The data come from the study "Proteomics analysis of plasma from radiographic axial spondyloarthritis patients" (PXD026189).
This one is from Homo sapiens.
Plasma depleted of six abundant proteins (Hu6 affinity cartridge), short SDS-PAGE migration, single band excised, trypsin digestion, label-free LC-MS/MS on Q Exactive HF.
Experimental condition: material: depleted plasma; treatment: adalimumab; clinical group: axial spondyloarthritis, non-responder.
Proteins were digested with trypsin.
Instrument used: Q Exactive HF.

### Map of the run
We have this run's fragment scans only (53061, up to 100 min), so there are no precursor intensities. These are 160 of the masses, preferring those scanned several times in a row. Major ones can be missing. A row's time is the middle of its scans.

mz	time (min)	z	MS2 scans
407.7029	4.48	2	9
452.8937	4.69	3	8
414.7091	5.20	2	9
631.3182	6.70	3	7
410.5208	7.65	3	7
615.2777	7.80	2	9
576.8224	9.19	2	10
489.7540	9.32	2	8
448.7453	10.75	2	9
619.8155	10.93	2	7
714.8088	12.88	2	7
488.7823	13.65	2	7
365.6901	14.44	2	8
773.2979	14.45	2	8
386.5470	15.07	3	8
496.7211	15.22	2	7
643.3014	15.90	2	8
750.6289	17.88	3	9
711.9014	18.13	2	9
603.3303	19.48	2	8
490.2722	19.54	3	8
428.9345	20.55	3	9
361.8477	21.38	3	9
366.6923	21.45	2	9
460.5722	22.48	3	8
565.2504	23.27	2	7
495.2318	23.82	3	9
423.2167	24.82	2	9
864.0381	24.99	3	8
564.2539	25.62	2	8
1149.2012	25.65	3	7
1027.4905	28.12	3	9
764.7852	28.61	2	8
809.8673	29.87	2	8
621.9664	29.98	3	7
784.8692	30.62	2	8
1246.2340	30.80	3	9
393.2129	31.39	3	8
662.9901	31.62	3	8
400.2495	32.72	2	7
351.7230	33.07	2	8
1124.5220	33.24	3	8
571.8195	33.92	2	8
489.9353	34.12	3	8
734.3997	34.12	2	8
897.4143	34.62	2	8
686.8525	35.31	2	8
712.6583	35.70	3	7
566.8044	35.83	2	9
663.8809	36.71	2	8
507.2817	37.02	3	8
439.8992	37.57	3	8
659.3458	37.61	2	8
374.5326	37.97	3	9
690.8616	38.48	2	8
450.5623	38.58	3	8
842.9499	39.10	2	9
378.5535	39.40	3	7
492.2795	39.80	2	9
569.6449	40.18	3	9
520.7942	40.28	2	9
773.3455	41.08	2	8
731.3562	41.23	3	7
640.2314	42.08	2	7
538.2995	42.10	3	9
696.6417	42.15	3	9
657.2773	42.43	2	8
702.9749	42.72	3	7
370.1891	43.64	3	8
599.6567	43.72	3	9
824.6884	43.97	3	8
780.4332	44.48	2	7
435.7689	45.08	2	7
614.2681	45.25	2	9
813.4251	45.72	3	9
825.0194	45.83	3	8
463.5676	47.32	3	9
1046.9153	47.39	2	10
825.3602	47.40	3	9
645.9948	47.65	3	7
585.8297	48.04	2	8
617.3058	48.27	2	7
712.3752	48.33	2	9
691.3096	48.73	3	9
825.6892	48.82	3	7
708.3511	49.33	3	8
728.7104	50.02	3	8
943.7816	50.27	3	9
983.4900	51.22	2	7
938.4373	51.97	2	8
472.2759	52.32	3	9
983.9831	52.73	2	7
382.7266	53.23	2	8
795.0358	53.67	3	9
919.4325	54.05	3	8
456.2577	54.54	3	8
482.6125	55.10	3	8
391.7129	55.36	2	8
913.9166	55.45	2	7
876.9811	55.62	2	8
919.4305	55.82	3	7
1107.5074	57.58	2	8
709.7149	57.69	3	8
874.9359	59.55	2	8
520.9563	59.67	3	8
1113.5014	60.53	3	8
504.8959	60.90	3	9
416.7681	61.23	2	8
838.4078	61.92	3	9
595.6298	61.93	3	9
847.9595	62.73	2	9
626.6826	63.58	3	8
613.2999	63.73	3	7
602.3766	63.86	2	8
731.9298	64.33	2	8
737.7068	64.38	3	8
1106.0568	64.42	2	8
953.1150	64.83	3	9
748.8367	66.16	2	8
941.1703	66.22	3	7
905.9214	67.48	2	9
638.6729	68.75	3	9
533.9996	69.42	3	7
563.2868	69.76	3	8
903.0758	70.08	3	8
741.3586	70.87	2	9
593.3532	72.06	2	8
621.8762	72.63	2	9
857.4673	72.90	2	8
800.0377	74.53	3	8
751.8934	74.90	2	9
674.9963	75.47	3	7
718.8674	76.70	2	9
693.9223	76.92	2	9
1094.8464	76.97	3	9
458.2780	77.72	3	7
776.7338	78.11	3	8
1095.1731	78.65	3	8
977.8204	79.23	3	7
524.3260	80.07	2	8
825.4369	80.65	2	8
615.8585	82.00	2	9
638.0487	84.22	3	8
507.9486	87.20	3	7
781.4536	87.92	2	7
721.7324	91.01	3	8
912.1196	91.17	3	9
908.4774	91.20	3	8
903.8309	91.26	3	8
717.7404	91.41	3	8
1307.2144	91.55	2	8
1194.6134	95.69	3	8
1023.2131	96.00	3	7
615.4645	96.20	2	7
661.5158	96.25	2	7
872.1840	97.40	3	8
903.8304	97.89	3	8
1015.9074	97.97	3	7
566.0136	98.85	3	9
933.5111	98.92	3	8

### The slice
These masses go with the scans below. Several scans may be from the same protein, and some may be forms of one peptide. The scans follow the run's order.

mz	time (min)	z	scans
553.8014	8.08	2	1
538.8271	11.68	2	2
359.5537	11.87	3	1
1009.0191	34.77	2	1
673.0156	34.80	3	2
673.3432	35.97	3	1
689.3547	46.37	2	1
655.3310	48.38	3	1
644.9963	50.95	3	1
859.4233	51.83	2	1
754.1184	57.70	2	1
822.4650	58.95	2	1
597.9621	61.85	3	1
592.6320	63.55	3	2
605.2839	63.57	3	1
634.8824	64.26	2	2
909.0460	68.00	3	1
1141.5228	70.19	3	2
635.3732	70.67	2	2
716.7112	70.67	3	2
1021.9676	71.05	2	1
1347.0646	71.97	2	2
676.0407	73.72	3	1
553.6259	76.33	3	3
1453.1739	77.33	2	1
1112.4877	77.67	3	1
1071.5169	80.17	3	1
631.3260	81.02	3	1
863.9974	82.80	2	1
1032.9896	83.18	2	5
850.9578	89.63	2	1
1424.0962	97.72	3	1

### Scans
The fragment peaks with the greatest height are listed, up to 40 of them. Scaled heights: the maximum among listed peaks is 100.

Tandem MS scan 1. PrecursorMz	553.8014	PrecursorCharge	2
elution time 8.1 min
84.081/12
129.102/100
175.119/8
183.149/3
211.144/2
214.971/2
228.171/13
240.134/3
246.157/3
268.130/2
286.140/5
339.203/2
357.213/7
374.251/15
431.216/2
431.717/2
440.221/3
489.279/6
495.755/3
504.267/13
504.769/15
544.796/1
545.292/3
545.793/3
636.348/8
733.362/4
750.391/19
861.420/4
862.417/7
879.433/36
Plausible peptides: {"VKENFDKAR": "high"}
Protein: Retinol-binding protein 4 (RBP4, P02753)
What each peak is: 879.433 is y7, 750.391 is y6, 374.251 is y3, 504.769 is y8^2 iso1, 504.267 is y8^2, 228.171 is b2, 84.081 is imm. K-NH3, 175.119 is y1, 636.348 is y5, 357.213 is b3, 489.279 is y4, 861.420 is y7-H2O, 545.793 is precursor-NH3^2 iso1, 545.292 is precursor-NH3^2, 440.221 is y7^2, 246.157 is y2, 495.755 is y8-NH3^2, 431.717 is y7-H2O^2 iso1, 431.216 is y7-H2O^2, 211.144 is b2-NH3, 339.203 is b3-H2O, 544.796 is precursor-H2O^2

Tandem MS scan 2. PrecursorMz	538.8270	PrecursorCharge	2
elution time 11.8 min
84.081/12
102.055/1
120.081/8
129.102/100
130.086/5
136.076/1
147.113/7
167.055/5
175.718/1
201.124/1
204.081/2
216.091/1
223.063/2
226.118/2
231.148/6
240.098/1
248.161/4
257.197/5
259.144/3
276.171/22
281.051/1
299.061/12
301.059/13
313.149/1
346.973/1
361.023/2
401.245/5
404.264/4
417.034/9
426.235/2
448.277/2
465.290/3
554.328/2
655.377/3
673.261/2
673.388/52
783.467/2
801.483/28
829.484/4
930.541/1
Plausible peptides: {"FKKPQSLTK": "high"}
Protein: Cholinesterase (BCHE, P06276)
What each peak is: 129.102 is y1-H2O, 673.388 is y6, 801.483 is y7, 276.171 is b2, 84.081 is imm. K-NH3, 120.081 is imm. F, 147.113 is y1, 257.197 is int. KK, 130.086 is y1-NH3, 401.245 is y7^2, 248.161 is y2, 404.264 is b3, 655.377 is y6-H2O, 259.144 is b2-NH3, 465.290 is y8^2, 783.467 is y7-H2O, 226.118 is int. PQ, 426.235 is int. PQSL, 448.277 is y4, 930.541 is b8, 313.149 is int. PQS, 201.124 is int. SL

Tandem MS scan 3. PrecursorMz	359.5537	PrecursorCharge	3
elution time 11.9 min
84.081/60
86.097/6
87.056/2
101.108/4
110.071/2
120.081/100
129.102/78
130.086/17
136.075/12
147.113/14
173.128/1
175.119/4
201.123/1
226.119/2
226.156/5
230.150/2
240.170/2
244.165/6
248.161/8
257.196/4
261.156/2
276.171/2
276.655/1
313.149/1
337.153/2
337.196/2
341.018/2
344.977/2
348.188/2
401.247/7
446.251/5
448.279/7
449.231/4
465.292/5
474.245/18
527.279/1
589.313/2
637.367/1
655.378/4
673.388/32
Same neutral mass as scan 2, in a different charge state and at about the same time. Shared peaks include that scan's b2, y1, y2, y4, y6, y7^2 and y8^2.
Plausible peptides: {"FKKPQSLTK": "high"}
Protein: Cholinesterase (BCHE, P06276)
What each peak is: 120.081 is imm. F, 129.102 is y1-H2O, 84.081 is imm. K-NH3, 673.388 is y6, 130.086 is y1-NH3, 147.113 is y1, 248.161 is y2, 401.247 is y7^2, 448.279 is y4, 86.097 is imm. L/I, 226.156 is int. KP, 465.292 is y8^2, 101.108 is imm. K, 257.196 is int. KK, 655.378 is y6-H2O, 276.171 is b2, 337.196 is y6^2, 226.119 is int. PQ, 230.150 is y2-H2O, 173.128 is int. SL-CO, 527.279 is int. PQSLT, 201.123 is int. SL, 313.149 is int. PQS

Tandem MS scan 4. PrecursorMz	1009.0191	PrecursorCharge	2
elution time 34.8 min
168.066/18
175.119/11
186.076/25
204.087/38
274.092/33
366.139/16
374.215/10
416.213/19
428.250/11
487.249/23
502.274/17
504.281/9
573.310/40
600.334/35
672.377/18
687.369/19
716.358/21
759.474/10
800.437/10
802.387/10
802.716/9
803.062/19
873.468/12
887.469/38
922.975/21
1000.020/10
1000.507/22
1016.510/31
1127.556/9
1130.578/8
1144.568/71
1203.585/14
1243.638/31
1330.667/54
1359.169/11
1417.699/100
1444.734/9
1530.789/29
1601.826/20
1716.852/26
Plausible peptides: {"TAKDALSSVQESQVAQQAR": "high"}
Protein: Apolipoprotein C-III (APOC3, P02656)
What each peak is: 1417.699 is y13, 1144.568 is y10, 1330.667 is y12, 573.310 is y5, 887.469 is y8, 600.334 is b6, 1243.638 is y11, 1016.510 is y9, 1530.789 is y14, 1716.852 is y16, 487.249 is b5, 1000.507 is precursor-NH3^2, 922.975 is y17^2, 1601.826 is y15, 416.213 is b4, 687.369 is b7, 672.377 is y6, 502.274 is y4, 873.468 is b9, 428.250 is int. KDAL, 175.119 is y1, 374.215 is y3, 1000.020 is precursor-H2O^2, 800.437 is y7, 1444.734 is b14, 1130.578 is b11

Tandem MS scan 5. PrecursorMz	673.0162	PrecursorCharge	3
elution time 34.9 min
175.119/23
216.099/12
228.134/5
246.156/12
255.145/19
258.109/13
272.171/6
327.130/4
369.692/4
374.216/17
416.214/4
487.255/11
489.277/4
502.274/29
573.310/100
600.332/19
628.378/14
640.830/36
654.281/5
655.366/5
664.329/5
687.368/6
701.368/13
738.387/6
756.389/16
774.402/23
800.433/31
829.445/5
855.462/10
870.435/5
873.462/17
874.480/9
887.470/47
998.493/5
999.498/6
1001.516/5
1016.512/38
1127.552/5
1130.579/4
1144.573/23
Same neutral mass as scan 4, in a different charge state and at about the same time. The peaks in common include scan 4's y1, y3, y4, y5, y7, y8, y9 and y10.
Plausible peptides: {"TAKDALSSVQESQVAQQAR": "high"}
Protein: Apolipoprotein C-III (APOC3, P02656)
What each peak is: 573.310 is y5, 887.470 is y8, 1016.512 is y9, 800.433 is y7, 502.274 is y4, 774.402 is b8, 175.119 is y1, 1144.573 is y10, 600.332 is b6, 873.462 is b9, 374.216 is y3, 756.389 is b8-H2O, 258.109 is int. QE, 246.156 is y2, 216.099 is int. SQ, 487.255 is b5, 855.462 is b9-H2O, 687.368 is b7, 999.498 is y9-NH3, 228.134 is int. VQ, 998.493 is y9-H2O, 1127.552 is y10-NH3, 1001.516 is b10, 870.435 is y8-NH3, 664.329 is b13-H2O^2, 416.214 is b4, 1130.579 is b11

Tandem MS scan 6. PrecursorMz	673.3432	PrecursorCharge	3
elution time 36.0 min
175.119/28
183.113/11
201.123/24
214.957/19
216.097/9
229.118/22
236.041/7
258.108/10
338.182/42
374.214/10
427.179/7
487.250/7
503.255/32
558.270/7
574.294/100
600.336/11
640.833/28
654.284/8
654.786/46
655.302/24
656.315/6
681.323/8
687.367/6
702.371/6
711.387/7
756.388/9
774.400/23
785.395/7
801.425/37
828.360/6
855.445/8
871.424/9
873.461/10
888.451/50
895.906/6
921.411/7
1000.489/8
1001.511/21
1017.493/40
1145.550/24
Relative to scan 5, this peptide measures about 0.98 Da heavier. Shared peaks include scan 5's b5, b6, b7, b8, b9, y1 and y3. Shifted by that mass: scan 5's y4 to 503.255, y5 to 574.294, y7 to 801.425, y8 to 888.451, y9 to 1017.493.
Plausible peptides: {"TAKDALSSVQESQVAQ(deam)QAR": "fairly high", "TAKDALSSVQESQVAQQ(deam)AR": "very low"}
Protein: Apolipoprotein C-III (APOC3, P02656)
What each peak is, assuming the first: 574.294 is y5, 888.451 is y8, 1017.493 is y9, 801.425 is y7, 503.255 is y4, 175.119 is y1, 1145.550 is y10, 201.123 is int. LS, 774.400 is b8, 600.336 is b6, 183.113 is int. LS-H2O, 873.461 is b9, 258.108 is int. QE, 374.214 is y3, 216.097 is int. SQ, 756.388 is b8-H2O, 871.424 is y8-NH3, 855.445 is b9-H2O, 487.250 is b5, 687.367 is b7

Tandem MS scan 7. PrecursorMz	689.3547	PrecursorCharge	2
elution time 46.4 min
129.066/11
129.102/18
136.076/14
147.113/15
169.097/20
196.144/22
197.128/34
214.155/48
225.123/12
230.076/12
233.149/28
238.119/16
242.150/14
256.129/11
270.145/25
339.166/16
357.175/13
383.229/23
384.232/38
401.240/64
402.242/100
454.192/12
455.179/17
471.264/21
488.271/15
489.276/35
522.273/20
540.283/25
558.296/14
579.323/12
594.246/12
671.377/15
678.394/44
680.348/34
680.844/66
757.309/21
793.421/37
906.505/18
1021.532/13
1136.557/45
Plausible peptides: {"QIDDIDVRFQ(deam)K": "fairly high", "QIDDIDVR(cit)FQK": "very low"}
Protein: Apolipoprotein B-100 (APOB, P04114)
What each peak is, assuming the first: 680.844 is precursor-NH3^2, 214.155 is a2, 1136.557 is y9, 678.394 is y5, 793.421 is y6, 680.348 is precursor-H2O^2, 129.102 is y1-H2O, 906.505 is y7, 455.179 is b4-NH3, 339.166 is b3-H2O, 147.113 is y1, 242.150 is b2, 1021.532 is y8, 357.175 is b3, 225.123 is b2-NH3, 579.323 is y4, 454.192 is b4-H2O

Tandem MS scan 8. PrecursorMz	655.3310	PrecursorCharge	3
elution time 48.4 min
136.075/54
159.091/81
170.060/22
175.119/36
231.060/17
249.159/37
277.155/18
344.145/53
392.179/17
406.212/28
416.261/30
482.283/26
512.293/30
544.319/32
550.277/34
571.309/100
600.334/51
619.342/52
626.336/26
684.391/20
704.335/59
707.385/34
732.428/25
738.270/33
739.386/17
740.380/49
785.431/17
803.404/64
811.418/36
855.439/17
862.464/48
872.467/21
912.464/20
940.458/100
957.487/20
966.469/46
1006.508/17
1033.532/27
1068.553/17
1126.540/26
Plausible peptides: {"RNLQNNAEW(diox)VYQGAIR": "medium"}
Protein: Apolipoprotein B-100 (APOB, P04114), if the peptide is right
What each peak is: 940.458 is b8, 159.091 is imm. W, 136.075 is imm. Y, 740.380 is b6, 175.119 is y1, 811.418 is b7, 707.385 is y6, 544.319 is y5, 416.261 is y4, 512.293 is b4, 406.212 is b7^2, 626.336 is b5, 912.464 is a8

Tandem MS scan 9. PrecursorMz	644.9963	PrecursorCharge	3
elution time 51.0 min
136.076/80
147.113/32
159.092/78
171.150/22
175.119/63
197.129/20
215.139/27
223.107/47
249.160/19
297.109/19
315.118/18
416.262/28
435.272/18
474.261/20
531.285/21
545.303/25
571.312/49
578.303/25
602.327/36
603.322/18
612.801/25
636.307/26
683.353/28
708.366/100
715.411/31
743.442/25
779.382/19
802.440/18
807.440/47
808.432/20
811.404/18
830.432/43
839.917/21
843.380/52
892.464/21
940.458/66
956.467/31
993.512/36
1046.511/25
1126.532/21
Plausible peptides: {"RNLQNNAEWVYQ(deam)GAIR": "fairly high"}
Protein: Apolipoprotein B-100 (APOB, P04114)
What each peak is: 708.366 is y6, 136.076 is imm. Y, 159.092 is imm. W, 940.458 is b8, 175.119 is y1, 807.440 is y7, 993.512 is y8, 416.262 is y4, 545.303 is y5, 1126.532 is b9

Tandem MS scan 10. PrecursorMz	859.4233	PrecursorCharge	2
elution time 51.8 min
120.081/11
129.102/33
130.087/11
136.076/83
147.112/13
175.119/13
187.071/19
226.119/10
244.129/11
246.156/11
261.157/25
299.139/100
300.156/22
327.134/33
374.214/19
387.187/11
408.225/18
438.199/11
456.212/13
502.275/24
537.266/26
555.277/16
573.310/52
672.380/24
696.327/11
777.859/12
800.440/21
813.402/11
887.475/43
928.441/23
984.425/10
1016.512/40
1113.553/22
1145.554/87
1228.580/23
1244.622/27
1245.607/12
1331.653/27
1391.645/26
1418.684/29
Compared with scan 6, this peptide measures about 300.18 Da lighter. The peaks in common include scan 6's y1 and y3. Moved by the same mass: that scan's b5 to 187.071 (b2 here), b6 to 300.156 (b3 here), b7 to 387.187 (b4 here).
Plausible peptides: {"DALSSVQ(deam)ESQVAQQAR": "high"}
Protein: Apolipoprotein C-III (APOC3, P02656)
What each peak is: 573.310 is y5, 887.475 is y8, 1016.512 is y9, 1418.684 is y13, 1244.622 is y11, 1331.653 is y12, 502.275 is y4, 672.380 is y6, 300.156 is b3, 800.440 is y7, 374.214 is y3, 187.071 is b2, 555.277 is b6-H2O, 175.119 is y1, 456.212 is b5-H2O, 387.187 is b4, 246.156 is y2

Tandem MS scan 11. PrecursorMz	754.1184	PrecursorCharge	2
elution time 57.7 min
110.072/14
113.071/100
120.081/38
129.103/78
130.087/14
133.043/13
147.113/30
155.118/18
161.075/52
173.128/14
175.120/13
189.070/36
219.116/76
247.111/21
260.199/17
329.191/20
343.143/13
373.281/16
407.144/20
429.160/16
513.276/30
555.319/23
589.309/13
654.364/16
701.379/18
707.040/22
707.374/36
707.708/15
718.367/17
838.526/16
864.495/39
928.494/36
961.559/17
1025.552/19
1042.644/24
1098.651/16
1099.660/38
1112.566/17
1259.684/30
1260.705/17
Plausible peptides: unassigned

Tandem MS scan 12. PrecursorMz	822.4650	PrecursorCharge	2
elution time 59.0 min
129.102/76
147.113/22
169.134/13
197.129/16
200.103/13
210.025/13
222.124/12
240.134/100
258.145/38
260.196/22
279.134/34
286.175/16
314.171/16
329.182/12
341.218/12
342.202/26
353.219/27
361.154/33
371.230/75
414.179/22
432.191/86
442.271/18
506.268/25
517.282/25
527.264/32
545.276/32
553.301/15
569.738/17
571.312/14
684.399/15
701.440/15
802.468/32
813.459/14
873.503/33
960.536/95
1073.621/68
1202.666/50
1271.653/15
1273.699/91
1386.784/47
Plausible peptides: {"EKIAELSATAQEIIK": "high"}
Protein: Apolipoprotein B-100 (APOB, P04114)
What each peak is: 240.134 is b2-H2O, 960.536 is y9, 1273.699 is y12, 129.102 is y1-H2O, 371.230 is b3, 1073.621 is y10, 1202.666 is y11, 1386.784 is y13, 258.145 is b2, 873.503 is y8, 802.468 is y7, 353.219 is b3-H2O, 260.196 is y2, 147.113 is y1, 442.271 is b4, 314.171 is int. IAE, 684.399 is b6, 553.301 is b5-H2O, 1271.653 is b12, 571.312 is b5, 813.459 is precursor-H2O^2, 200.103 is int. AQ

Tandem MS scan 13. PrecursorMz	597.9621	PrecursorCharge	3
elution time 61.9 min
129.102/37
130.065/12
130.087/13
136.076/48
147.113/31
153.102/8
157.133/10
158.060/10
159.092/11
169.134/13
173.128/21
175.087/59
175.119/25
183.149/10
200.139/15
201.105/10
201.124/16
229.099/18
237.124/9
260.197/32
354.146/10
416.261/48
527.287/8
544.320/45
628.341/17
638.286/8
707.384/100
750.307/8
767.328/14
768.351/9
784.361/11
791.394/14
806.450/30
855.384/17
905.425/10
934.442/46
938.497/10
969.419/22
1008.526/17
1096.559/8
Plausible peptides: {"NLQNNAEW(ox)VYQGAIR": "low"}
Protein: Apolipoprotein B-100 (APOB, P04114), if the peptide is right
What each peak is: 707.384 is y6, 136.076 is imm. Y, 416.261 is y4, 544.320 is y5, 806.450 is y7, 175.119 is y1, 1008.526 is y8, 200.139 is a2, 767.328 is b7-NH3, 159.092 is imm. W, 784.361 is b7, 638.286 is b6-NH3

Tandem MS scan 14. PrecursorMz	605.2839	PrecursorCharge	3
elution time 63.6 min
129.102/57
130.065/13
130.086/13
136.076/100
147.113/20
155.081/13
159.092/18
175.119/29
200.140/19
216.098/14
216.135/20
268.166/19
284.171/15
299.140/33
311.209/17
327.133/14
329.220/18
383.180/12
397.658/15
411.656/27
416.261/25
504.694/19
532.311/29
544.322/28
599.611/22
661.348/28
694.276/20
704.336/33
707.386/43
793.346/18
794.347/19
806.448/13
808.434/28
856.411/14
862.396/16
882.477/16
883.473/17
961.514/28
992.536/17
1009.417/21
Plausible peptides: {"NLQNNAEWVYQGAIR, carrying a potassium ion in place of a proton (+37.956 Da) at an undetermined site": "low"}
Protein: Apolipoprotein B-100 (APOB, P04114), if the peptide is right
What each peak is: 136.076 is imm. Y, 707.386 is y6, 175.119 is y1, 544.322 is y5, 416.261 is y4, 599.611 is precursor-NH3^3, 200.140 is a2, 159.092 is imm. W, 992.536 is y8, 806.448 is y7

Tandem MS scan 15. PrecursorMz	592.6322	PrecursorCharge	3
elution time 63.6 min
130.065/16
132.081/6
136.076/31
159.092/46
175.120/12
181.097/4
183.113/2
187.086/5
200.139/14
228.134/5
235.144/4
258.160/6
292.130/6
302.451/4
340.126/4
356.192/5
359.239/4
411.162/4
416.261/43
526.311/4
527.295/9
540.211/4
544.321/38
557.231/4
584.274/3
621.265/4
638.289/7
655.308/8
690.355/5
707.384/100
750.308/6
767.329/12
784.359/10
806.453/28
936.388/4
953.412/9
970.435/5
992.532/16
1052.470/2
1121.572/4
Plausible peptides: {"NLQNNAEWVYQGAIR": "high"}
Protein: Apolipoprotein B-100 (APOB, P04114)
What each peak is: 707.384 is y6, 159.092 is imm. W, 416.261 is y4, 544.321 is y5, 136.076 is imm. Y, 806.453 is y7, 992.532 is y8, 200.139 is a2, 175.120 is y1, 767.329 is b7-NH3, 784.359 is b7, 527.295 is y5-NH3, 953.412 is b8-NH3, 655.308 is b6, 638.289 is b6-NH3, 292.130 is int. YQ, 356.192 is b3, 228.134 is b2, 970.435 is b8, 690.355 is y6-NH3, 359.239 is y3, 1121.572 is y9, 584.274 is b5, 1052.470 is b9-NH3

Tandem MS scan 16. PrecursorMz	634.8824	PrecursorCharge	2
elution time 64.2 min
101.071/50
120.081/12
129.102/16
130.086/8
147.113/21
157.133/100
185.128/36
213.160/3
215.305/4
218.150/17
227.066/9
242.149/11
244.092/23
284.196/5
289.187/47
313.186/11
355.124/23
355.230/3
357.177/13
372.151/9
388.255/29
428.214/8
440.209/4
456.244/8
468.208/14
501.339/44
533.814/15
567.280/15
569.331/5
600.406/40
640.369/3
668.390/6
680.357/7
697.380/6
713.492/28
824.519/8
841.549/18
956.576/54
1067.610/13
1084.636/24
Plausible peptides: {"ALQDQLVLVAAK": "high"}
Protein: Angiotensinogen (AGT, P01019)
What each peak is: 157.133 is a2, 956.576 is y9, 101.071 is imm. Q, 289.187 is y3, 501.339 is y5, 600.406 is y6, 185.128 is b2, 388.255 is y4, 713.492 is y7, 1084.636 is y10, 244.092 is int. QD, 147.113 is y1, 841.549 is y8, 218.150 is y2, 129.102 is y1-H2O, 533.814 is y10-H2O^2, 357.177 is int. LQD, 1067.610 is y10-NH3, 313.186 is b3, 242.149 is int. LQ, 372.151 is int. QDQ, 456.244 is int. DQLV, 824.519 is y8-NH3, 428.214 is b4, 130.086 is y1-NH3, 284.196 is int. LVA, 213.160 is int. LV

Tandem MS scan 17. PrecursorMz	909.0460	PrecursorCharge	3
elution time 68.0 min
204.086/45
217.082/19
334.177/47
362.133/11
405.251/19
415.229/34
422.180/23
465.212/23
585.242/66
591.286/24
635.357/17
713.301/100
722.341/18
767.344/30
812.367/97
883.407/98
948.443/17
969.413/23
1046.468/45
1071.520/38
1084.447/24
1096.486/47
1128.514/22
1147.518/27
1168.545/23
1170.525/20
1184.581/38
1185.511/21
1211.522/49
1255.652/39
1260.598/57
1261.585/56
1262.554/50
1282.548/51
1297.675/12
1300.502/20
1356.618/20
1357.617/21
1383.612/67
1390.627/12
Plausible peptides: {"GNDDHW(diox)IVDTDYDTYAVQYSC(cam)R": "medium"}
Protein: Retinol-binding protein 4 (RBP4, P02753), if the peptide is right
What each peak is: 713.301 is y5, 883.407 is y7, 812.367 is y6, 585.242 is y4, 1262.554 is y10, 334.177 is int. YAV, 1046.468 is y8, 1147.518 is y9, 422.180 is y3, 969.413 is b8, 1300.502 is b11, 217.082 is int. DT

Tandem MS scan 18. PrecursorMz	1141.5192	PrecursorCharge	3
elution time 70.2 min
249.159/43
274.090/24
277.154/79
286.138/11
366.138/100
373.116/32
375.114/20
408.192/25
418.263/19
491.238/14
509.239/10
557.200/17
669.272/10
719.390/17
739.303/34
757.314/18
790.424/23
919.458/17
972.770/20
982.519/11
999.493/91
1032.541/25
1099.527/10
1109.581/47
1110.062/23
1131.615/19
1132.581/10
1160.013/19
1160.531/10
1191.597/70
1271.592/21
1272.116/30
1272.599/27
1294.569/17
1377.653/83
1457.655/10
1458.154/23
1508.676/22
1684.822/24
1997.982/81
Plausible peptides: {"IYMTC(cam)PDC(cam)PSSIPTDSSNHQVLEAATESLAK": "fairly high"}
Protein: Fetuin-B (FETUB, Q9UGM5)
What each peak is: 999.493 is y19^2, 1377.653 is y26^2, 1997.982 is y19, 277.154 is b2, 1191.597 is y23^2, 249.159 is a2, 373.116 is int. C(cam)PD, 1032.541 is y10, 408.192 is b3, 1684.822 is y16, 790.424 is y8, 1458.154 is y27^2 iso1, 1271.592 is y24^2, 418.263 is y4, 1131.615 is y11, 919.458 is y9, 557.200 is int. PDC(cam)PS, 719.390 is y7, 491.238 is b4-H2O, 509.239 is b4, 669.272 is b5, 1457.655 is y27^2, 1099.527 is y21^2

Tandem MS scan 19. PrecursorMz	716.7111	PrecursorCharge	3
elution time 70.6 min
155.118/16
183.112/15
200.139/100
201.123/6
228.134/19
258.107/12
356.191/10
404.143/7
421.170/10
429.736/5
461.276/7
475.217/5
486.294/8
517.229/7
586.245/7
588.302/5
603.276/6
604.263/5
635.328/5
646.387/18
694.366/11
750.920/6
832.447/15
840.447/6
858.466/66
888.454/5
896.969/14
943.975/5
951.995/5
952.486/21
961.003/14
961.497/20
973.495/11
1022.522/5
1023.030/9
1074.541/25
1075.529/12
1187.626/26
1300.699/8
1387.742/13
Plausible peptides: {"NIQEYLSILTDPDGKGKEK": "high"}
Protein: Apolipoprotein B-100 (APOB, P04114)
What each peak is: 200.139 is a2, 858.466 is y8, 1187.626 is y11, 1074.541 is y10, 952.486 is y17-NH3^2, 961.497 is b8, 228.134 is b2, 646.387 is y6, 183.112 is int. LS-H2O, 832.447 is y15^2, 961.003 is y17^2, 896.969 is y16^2, 1387.742 is y13, 258.107 is int. QE, 973.495 is y9, 694.366 is y13^2, 356.191 is b3, 421.170 is int. QEY, 1300.699 is y12, 461.276 is y4, 750.920 is y14^2, 201.123 is int. LS, 840.447 is y8-H2O, 951.995 is y17-H2O^2, 429.736 is y8^2, 888.454 is y16-NH3^2

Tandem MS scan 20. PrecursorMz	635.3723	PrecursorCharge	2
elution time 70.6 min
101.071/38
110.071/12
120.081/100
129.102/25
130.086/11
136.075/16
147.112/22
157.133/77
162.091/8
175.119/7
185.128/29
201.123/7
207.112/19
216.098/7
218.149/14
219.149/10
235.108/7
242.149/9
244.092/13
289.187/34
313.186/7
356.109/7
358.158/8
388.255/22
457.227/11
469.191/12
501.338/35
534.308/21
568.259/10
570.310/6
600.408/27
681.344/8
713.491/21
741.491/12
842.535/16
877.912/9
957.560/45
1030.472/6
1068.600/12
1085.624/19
Compared with scan 16, the neutral mass is about 0.98 Da heavier. Recurring here: scan 16's b3, y1, y2, y3, y4, y5, y6 and y7. Moved by the same mass: that scan's y8 to 842.535, y9 to 957.560, y10 to 1085.624.
Plausible peptides: {"ALQDQ(deam)LVLVAAK": "high"}
Protein: Angiotensinogen (AGT, P01019)
What each peak is: 157.133 is a2, 957.560 is y9, 101.071 is imm. Q, 501.338 is y5, 289.187 is y3, 185.128 is b2, 600.408 is y6, 129.102 is y1-H2O, 147.112 is y1, 388.255 is y4, 713.491 is y7, 534.308 is y10-H2O^2, 1085.624 is y10, 842.535 is y8, 218.149 is y2, 244.092 is int. QD, 1068.600 is y10-NH3, 130.086 is y1-NH3, 457.227 is int. DQ(deam)LV, 242.149 is int. LQ, 358.158 is int. DQ(deam)L, 216.098 is int. QD-CO, 313.186 is b3, 201.123 is y2-NH3

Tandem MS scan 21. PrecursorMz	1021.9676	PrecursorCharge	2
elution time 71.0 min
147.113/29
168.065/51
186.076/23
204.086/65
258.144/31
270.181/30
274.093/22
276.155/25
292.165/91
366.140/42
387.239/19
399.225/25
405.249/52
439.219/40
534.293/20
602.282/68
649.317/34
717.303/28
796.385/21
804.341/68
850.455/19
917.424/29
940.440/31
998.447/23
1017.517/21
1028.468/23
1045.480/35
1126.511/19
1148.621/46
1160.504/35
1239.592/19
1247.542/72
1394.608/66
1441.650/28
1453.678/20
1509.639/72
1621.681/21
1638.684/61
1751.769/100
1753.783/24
Plausible peptides: {"YKLQ(deam)DFSDQLSDYYEK": "high"}
Protein: Apolipoprotein B-100 (APOB, P04114)
What each peak is: 1751.769 is y14, 292.165 is b2, 1247.542 is y10, 1509.639 is y12, 602.282 is y4, 804.341 is y6, 1394.608 is y11, 1638.684 is y13, 405.249 is b3, 439.219 is y3, 1160.504 is y9, 1045.480 is y8, 649.317 is b5, 258.144 is y2-H2O, 940.440 is y15^2, 147.113 is y1, 917.424 is y7, 717.303 is y5, 1441.650 is b12, 276.155 is y2, 998.447 is b8, 796.385 is b6, 534.293 is b4, 387.239 is b3-H2O, 1239.592 is b10, 1126.511 is b9

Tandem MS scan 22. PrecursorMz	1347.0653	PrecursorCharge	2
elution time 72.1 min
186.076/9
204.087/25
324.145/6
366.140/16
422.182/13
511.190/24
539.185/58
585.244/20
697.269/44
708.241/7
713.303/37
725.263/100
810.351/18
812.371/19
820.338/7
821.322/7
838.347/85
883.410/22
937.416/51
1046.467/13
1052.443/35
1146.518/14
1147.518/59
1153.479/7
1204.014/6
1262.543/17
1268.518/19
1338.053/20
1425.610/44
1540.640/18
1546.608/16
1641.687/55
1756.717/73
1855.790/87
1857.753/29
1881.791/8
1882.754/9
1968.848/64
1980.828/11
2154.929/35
Plausible peptides: {"GNDDHWIVDTDYDTYAVQYSC(cam)R": "high"}
Protein: Retinol-binding protein 4 (RBP4, P02753)
What each peak is: 725.263 is b6, 1855.790 is y15, 838.347 is b7, 1756.717 is y14, 1968.848 is y16, 1147.518 is y9, 539.185 is b5, 1641.687 is y13, 937.416 is b8, 1425.610 is y11, 697.269 is a6, 713.303 is y5, 1052.443 is b9, 2154.929 is y17, 511.190 is a5, 883.410 is y7, 1338.053 is precursor-H2O^2, 585.244 is y4, 1268.518 is b11, 812.371 is y6, 810.351 is a7, 1540.640 is y12, 1262.543 is y10, 1546.608 is b13, 1046.467 is y8, 422.182 is y3, 1980.828 is b17, 1153.479 is b10, 708.241 is b6-NH3, 820.338 is b7-H2O, 821.322 is b7-NH3, 1204.014 is y19^2, 324.145 is int. HW

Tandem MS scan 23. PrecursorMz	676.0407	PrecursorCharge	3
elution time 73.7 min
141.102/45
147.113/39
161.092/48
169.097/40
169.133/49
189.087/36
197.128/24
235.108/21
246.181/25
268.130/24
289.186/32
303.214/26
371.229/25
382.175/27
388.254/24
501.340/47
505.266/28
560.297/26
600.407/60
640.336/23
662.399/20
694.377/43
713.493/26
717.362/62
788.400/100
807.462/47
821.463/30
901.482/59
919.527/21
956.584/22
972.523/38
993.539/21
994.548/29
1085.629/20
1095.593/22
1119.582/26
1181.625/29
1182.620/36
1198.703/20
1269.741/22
Against scan 20, this peptide measures about 756.37 Da heavier. The peaks in common include scan 20's y1, y3, y4, y5, y6, y7 and y10.
Plausible peptides: {"TSPVDEKALQ(deam)DQLVLVAAK": "fairly high"}
Protein: Angiotensinogen (AGT, P01019)
What each peak is: 600.407 is y6, 161.092 is a2, 501.340 is y5, 147.113 is y1, 189.087 is b2, 289.186 is y3, 821.463 is y15^2, 713.493 is y7, 371.229 is y4-NH3, 268.130 is b3-H2O, 388.254 is y4, 956.584 is y9, 1269.741 is y12, 919.527 is y17^2, 1085.629 is y10, 1198.703 is y11

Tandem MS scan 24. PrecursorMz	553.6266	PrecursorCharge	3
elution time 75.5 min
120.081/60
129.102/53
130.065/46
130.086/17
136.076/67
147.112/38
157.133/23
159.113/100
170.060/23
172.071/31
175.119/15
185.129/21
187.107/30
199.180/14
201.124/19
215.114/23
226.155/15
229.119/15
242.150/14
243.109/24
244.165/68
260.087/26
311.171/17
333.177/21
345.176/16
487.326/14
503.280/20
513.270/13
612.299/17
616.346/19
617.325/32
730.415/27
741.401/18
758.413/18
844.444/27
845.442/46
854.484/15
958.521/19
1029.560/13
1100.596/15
Plausible peptides: {"SVSDGIAALDLNAVAN(deam)K": "high"}
Protein: Apolipoprotein B-100 (APOB, P04114)
What each peak is: 159.113 is a2, 129.102 is y1-H2O, 845.442 is y8, 147.112 is y1, 617.325 is y6, 187.107 is b2, 730.415 is y7, 260.087 is int. SDG, 333.177 is y3, 503.280 is y5, 958.521 is y9, 130.086 is y1-NH3, 612.299 is b7-H2O, 1100.596 is y11, 242.150 is int. GIA, 1029.560 is y10

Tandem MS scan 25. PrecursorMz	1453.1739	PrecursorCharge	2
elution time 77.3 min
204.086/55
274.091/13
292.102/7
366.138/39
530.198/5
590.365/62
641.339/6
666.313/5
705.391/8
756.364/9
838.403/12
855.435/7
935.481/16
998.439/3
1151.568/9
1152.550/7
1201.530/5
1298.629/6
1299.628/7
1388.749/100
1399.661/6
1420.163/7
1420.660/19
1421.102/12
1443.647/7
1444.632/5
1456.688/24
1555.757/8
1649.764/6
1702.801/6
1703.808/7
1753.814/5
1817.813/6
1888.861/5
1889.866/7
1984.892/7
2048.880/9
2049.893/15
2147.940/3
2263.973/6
Plausible peptides: {"LLNNWDVC(cam)ADM(ox)VGTFTDTEDPAKFK picked at isotope +2": "high"}
Protein: Retinol-binding protein 4 (RBP4, P02753)
What each peak is: 590.365 is y5, 1456.688 is y13, 1420.660 is precursor-CH4SO^2 iso1, 935.481 is y8, 2049.893 is y18 iso1, 838.403 is b7-NH3, 1151.568 is y10, 2048.880 is y18, 756.364 is b6, 1555.757 is y14, 705.391 is y6, 1443.647 is precursor-NH3^2, 1889.866 is y17 iso1, 1984.892 is y18-CH4SO, 1420.163 is precursor-CH4SO^2, 1299.628 is y11 iso1, 1703.808 is y15 iso1, 855.435 is b7, 641.339 is b5, 1399.661 is y12, 1298.629 is y11, 1702.801 is y15, 1817.813 is y16, 1888.861 is y17, 530.198 is int. NNWD, 1753.814 is y16-CH4SO, 1201.530 is b10, 998.439 is b8-NH3, 2147.940 is y19

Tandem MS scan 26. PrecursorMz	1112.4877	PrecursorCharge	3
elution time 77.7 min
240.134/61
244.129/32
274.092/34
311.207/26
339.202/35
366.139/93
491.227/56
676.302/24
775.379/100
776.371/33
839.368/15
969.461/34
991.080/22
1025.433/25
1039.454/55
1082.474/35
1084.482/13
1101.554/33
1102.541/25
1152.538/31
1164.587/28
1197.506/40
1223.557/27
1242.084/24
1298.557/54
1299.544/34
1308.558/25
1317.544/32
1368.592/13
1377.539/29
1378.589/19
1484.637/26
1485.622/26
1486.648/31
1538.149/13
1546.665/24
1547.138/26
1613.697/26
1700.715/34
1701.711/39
Plausible peptides: no peptide assigned

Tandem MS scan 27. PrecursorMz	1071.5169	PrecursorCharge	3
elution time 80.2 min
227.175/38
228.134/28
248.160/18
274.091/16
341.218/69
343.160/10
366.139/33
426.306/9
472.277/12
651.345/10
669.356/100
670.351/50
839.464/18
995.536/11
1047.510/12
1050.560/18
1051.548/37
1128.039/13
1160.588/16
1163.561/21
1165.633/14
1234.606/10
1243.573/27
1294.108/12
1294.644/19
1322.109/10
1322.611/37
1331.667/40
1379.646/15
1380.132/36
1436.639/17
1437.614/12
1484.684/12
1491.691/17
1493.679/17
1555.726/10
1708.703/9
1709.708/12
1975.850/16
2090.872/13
Plausible peptides: {"LLNLDGTC(cam)ADSYSFVFSRDPN(deam)GLPPEAQK": "medium"}
Protein: Retinol-binding protein 4 (RBP4, P02753), if the peptide is right
What each peak is: 669.356 is y6, 341.218 is b3, 227.175 is b2, 1322.611 is y24^2, 1051.548 is y10, 1380.132 is y25^2, 228.134 is int. LN, 1243.573 is y22^2, 1163.561 is y21^2, 839.464 is y8, 1493.679 is y27^2, 1436.639 is y26^2, 1128.039 is y20^2, 1294.108 is y23^2, 1484.684 is y27-H2O^2, 651.345 is y6-H2O, 343.160 is int. NLD

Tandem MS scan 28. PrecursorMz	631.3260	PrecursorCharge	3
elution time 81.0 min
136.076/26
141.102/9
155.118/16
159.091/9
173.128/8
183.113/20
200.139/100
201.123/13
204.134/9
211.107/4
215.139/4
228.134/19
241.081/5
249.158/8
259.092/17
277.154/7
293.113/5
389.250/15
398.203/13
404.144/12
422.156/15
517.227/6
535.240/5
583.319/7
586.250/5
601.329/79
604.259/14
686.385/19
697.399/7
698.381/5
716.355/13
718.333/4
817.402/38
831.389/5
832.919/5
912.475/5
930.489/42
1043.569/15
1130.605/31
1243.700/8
Plausible peptides: {"NIQ(deam)EYLSILTDPDGKGK": "fairly high"}
Protein: Apolipoprotein B-100 (APOB, P04114)
What each peak is: 200.139 is a2, 601.329 is y6, 930.489 is y9, 817.402 is y8, 1130.605 is y11, 136.076 is imm. Y, 183.113 is int. LS-H2O, 228.134 is b2, 259.092 is int. Q(deam)E, 389.250 is y4, 422.156 is int. Q(deam)EY, 1043.569 is y10, 716.355 is y7, 201.123 is int. LS, 398.203 is int. PDGK, 404.144 is int. Q(deam)EY-H2O, 204.134 is y2, 173.128 is int. LS-CO, 249.158 is int. YL-CO, 583.319 is y6-H2O, 277.154 is int. YL, 241.081 is int. Q(deam)E-H2O, 293.113 is int. EY, 535.240 is int. IQ(deam)EY, 831.389 is b7-H2O, 912.475 is y9-H2O, 832.919 is y15^2, 215.139 is int. LT, 211.107 is b2-NH3

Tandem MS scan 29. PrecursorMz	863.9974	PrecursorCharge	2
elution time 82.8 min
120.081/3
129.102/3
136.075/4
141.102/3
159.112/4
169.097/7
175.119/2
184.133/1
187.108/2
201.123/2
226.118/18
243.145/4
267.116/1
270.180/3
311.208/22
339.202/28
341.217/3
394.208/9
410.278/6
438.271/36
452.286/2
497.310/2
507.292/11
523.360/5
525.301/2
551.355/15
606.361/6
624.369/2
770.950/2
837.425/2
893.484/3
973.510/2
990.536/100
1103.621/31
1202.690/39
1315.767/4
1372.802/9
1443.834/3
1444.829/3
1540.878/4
Plausible peptides: {"SVPAGIVIPSFQALTAR": "high"}
Protein: Apolipoprotein B-100 (APOB, P04114)
What each peak is: 990.536 is y9, 1202.690 is y11, 438.271 is int. PAGIV, 1103.621 is y10, 339.202 is int. PAGI, 226.118 is int. PAG, 551.355 is int. PAGIVI, 507.292 is b6-H2O, 394.208 is b5-H2O, 1372.802 is y13, 169.097 is b2-H2O, 606.361 is b7-H2O, 159.112 is a2, 1315.767 is y12, 1540.878 is y15, 270.180 is int. GIV, 120.081 is imm. F, 1444.829 is y14 iso1, 1443.834 is y14, 893.484 is y8, 341.217 is int. AGIV, 770.950 is y15^2, 973.510 is y9-NH3, 175.119 is y1, 624.369 is b7, 187.108 is b2, 497.310 is a6, 525.301 is b6

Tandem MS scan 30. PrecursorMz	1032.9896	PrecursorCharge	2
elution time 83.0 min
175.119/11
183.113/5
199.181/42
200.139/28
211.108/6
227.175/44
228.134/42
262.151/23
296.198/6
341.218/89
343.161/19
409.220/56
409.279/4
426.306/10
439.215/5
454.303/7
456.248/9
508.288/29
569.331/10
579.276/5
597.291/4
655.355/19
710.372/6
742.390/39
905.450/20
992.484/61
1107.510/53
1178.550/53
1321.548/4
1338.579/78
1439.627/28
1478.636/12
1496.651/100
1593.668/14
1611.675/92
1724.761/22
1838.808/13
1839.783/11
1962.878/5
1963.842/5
Plausible peptides: {"LLNLDGTC(cam)ADSYSFVFSR": "high"}
Protein: Retinol-binding protein 4 (RBP4, P02753)
What each peak is: 1496.651 is y13, 1611.675 is y14, 341.218 is b3, 1338.579 is y11, 992.484 is y8, 409.220 is y3, 1107.510 is y9, 1178.550 is y10, 227.175 is b2, 228.134 is int. LN, 199.181 is a2, 742.390 is y6, 508.288 is y4, 1439.627 is y12, 200.139 is int. LN-CO, 262.151 is y2, 1724.761 is y15, 905.450 is y7, 655.355 is y5, 343.161 is int. NLD, 1593.668 is y14-H2O, 1838.808 is y16, 1478.636 is y13-H2O, 175.119 is y1, 426.306 is a4, 569.331 is b5, 456.248 is int. LNLD, 454.303 is b4, 710.372 is b7-NH3, 1321.548 is y11-NH3

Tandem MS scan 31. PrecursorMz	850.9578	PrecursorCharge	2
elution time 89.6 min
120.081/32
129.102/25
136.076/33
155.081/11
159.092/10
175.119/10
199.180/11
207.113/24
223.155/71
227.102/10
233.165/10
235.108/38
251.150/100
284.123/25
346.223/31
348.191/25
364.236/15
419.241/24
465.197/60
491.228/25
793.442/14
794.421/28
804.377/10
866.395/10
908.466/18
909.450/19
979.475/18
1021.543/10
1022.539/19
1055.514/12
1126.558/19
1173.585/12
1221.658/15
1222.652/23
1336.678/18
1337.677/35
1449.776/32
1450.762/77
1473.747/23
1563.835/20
Plausible peptides: {"HLIDSLIDFLN(deam)FPR": "fairly high"}
Protein: Apolipoprotein B-100 (APOB, P04114)
What each peak is: 251.150 is b2, 1450.762 is y12, 223.155 is a2, 1337.677 is y11, 120.081 is imm. F, 346.223 is b3-H2O, 794.421 is y6, 419.241 is y3, 1222.652 is y10, 1563.835 is y13, 1022.539 is y8, 909.450 is y7, 364.236 is b3, 175.119 is y1

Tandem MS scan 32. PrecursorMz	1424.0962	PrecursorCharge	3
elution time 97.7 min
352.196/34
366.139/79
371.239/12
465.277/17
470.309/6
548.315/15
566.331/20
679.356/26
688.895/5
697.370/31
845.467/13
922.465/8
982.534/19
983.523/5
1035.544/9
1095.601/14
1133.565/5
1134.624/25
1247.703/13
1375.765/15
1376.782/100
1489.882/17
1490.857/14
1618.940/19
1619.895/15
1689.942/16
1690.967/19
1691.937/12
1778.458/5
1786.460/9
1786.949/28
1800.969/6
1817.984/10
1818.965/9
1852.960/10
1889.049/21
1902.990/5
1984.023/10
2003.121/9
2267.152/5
Plausible peptides: {"TIHLTMPQLVLQGSYDLQ(deam)DLLAQAELPAILHTELNLQK picked at isotope +1": "fairly high", "TIHLTMPQLVLQ(deam)GSYDLQDLLAQAELPAILHTELNLQK picked at isotope +1": "very low"}
Protein: Angiotensinogen (AGT, P01019)
What each peak is, assuming the first: 1376.782 is y12, 352.196 is b3, 697.370 is b6, 1786.949 is y32^2, 679.356 is b6-H2O, 1134.624 is b10, 1889.049 is y17, 566.331 is b5, 1618.940 is y14, 982.534 is y8, 465.277 is b4, 1489.882 is y13, 1689.942 is y15, 1375.765 is b12, 548.315 is y9^2, 1095.601 is y9, 1247.703 is b11, 845.467 is y7, 1817.984 is y16, 1035.544 is b9, 1818.965 is b33-H2O^2, 922.465 is b8, 1800.969 is y16-NH3, 1902.990 is y34^2, 1778.458 is y32-NH3^2, 688.895 is y12^2

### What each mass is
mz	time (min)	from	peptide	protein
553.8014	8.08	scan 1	VKENFDKAR	RBP4
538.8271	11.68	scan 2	FKKPQSLTK	BCHE
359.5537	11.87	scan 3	FKKPQSLTK	BCHE
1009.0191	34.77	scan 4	TAKDALSSVQESQVAQQAR	APOC3
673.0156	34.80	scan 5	TAKDALSSVQESQVAQQAR	APOC3
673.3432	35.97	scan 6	TAKDALSSVQESQVAQ(deam)QAR (site uncertain)	APOC3
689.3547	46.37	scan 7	QIDDIDVRFQ(deam)K (site uncertain)	APOB
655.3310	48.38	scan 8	RNLQNNAEW(diox)VYQGAIR (uncertain)	APOB, if the peptide is right
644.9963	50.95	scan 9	RNLQNNAEWVYQ(deam)GAIR	APOB
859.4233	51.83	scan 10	DALSSVQ(deam)ESQVAQQAR	APOC3
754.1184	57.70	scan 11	unknown	-
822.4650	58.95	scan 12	EKIAELSATAQEIIK	APOB
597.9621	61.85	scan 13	NLQNNAEW(ox)VYQGAIR (only a guess)	APOB, if the peptide is right
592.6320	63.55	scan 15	NLQNNAEWVYQGAIR	APOB
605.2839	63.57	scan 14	NLQNNAEWVYQGAIR with a potassium ion in place of a proton (+37.956 Da); the site is not settled (only a guess)	APOB, if the peptide is right
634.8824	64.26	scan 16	ALQDQLVLVAAK	AGT
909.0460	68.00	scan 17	GNDDHW(diox)IVDTDYDTYAVQYSC(cam)R (uncertain)	RBP4, if the peptide is right
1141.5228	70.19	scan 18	IYMTC(cam)PDC(cam)PSSIPTDSSNHQVLEAATESLAK	FETUB
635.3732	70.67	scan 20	ALQDQ(deam)LVLVAAK	AGT
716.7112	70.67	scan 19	NIQEYLSILTDPDGKGKEK	APOB
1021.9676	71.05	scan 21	YKLQ(deam)DFSDQLSDYYEK	APOB
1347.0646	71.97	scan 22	GNDDHWIVDTDYDTYAVQYSC(cam)R	RBP4
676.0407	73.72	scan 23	TSPVDEKALQ(deam)DQLVLVAAK	AGT
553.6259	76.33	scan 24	SVSDGIAALDLNAVAN(deam)K	APOB
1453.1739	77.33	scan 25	LLNNWDVC(cam)ADM(ox)VGTFTDTEDPAKFK picked at isotope +2	RBP4
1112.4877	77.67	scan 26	unknown	-
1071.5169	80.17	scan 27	LLNLDGTC(cam)ADSYSFVFSRDPN(deam)GLPPEAQK (uncertain)	RBP4, if the peptide is right
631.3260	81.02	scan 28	NIQ(deam)EYLSILTDPDGKGK	APOB
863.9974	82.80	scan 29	SVPAGIVIPSFQALTAR	APOB
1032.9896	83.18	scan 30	LLNLDGTC(cam)ADSYSFVFSR	RBP4
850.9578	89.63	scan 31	HLIDSLIDFLN(deam)FPR	APOB
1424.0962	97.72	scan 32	TIHLTMPQLVLQGSYDLQ(deam)DLLAQAELPAILHTELNLQK picked at isotope +1	AGT

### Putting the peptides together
- Scans 1, 22, 25 and 30: 4 peptides of Retinol-binding protein 4 (RBP4, P02753). These scans cover residues 29-37, 81-105 and 118-157 of its 201 residues. Scans 17 and 27 may belong here too.
- Scans 4, 5, 6 and 10: 2 peptides of Apolipoprotein C-III (APOC3, P02656). These scans cover residues 42-60 of its 99 residues.
- Scans 7, 9, 12, 15, 19, 21, 24, 28, 29 and 31: 10 peptides of Apolipoprotein B-100 (APOB, P04114). These scans cover residues 3830-3846, 3870-3886, 4106-4132, 4188-4201, 4447-4478 and 4497-4512 of its 4563 residues. Scans 8, 13 and 14 may belong here too.
- Scans 16, 20, 23 and 32: 3 peptides of Angiotensinogen (AGT, P01019). These scans cover residues 67-85 and 367-404 of its 476 residues.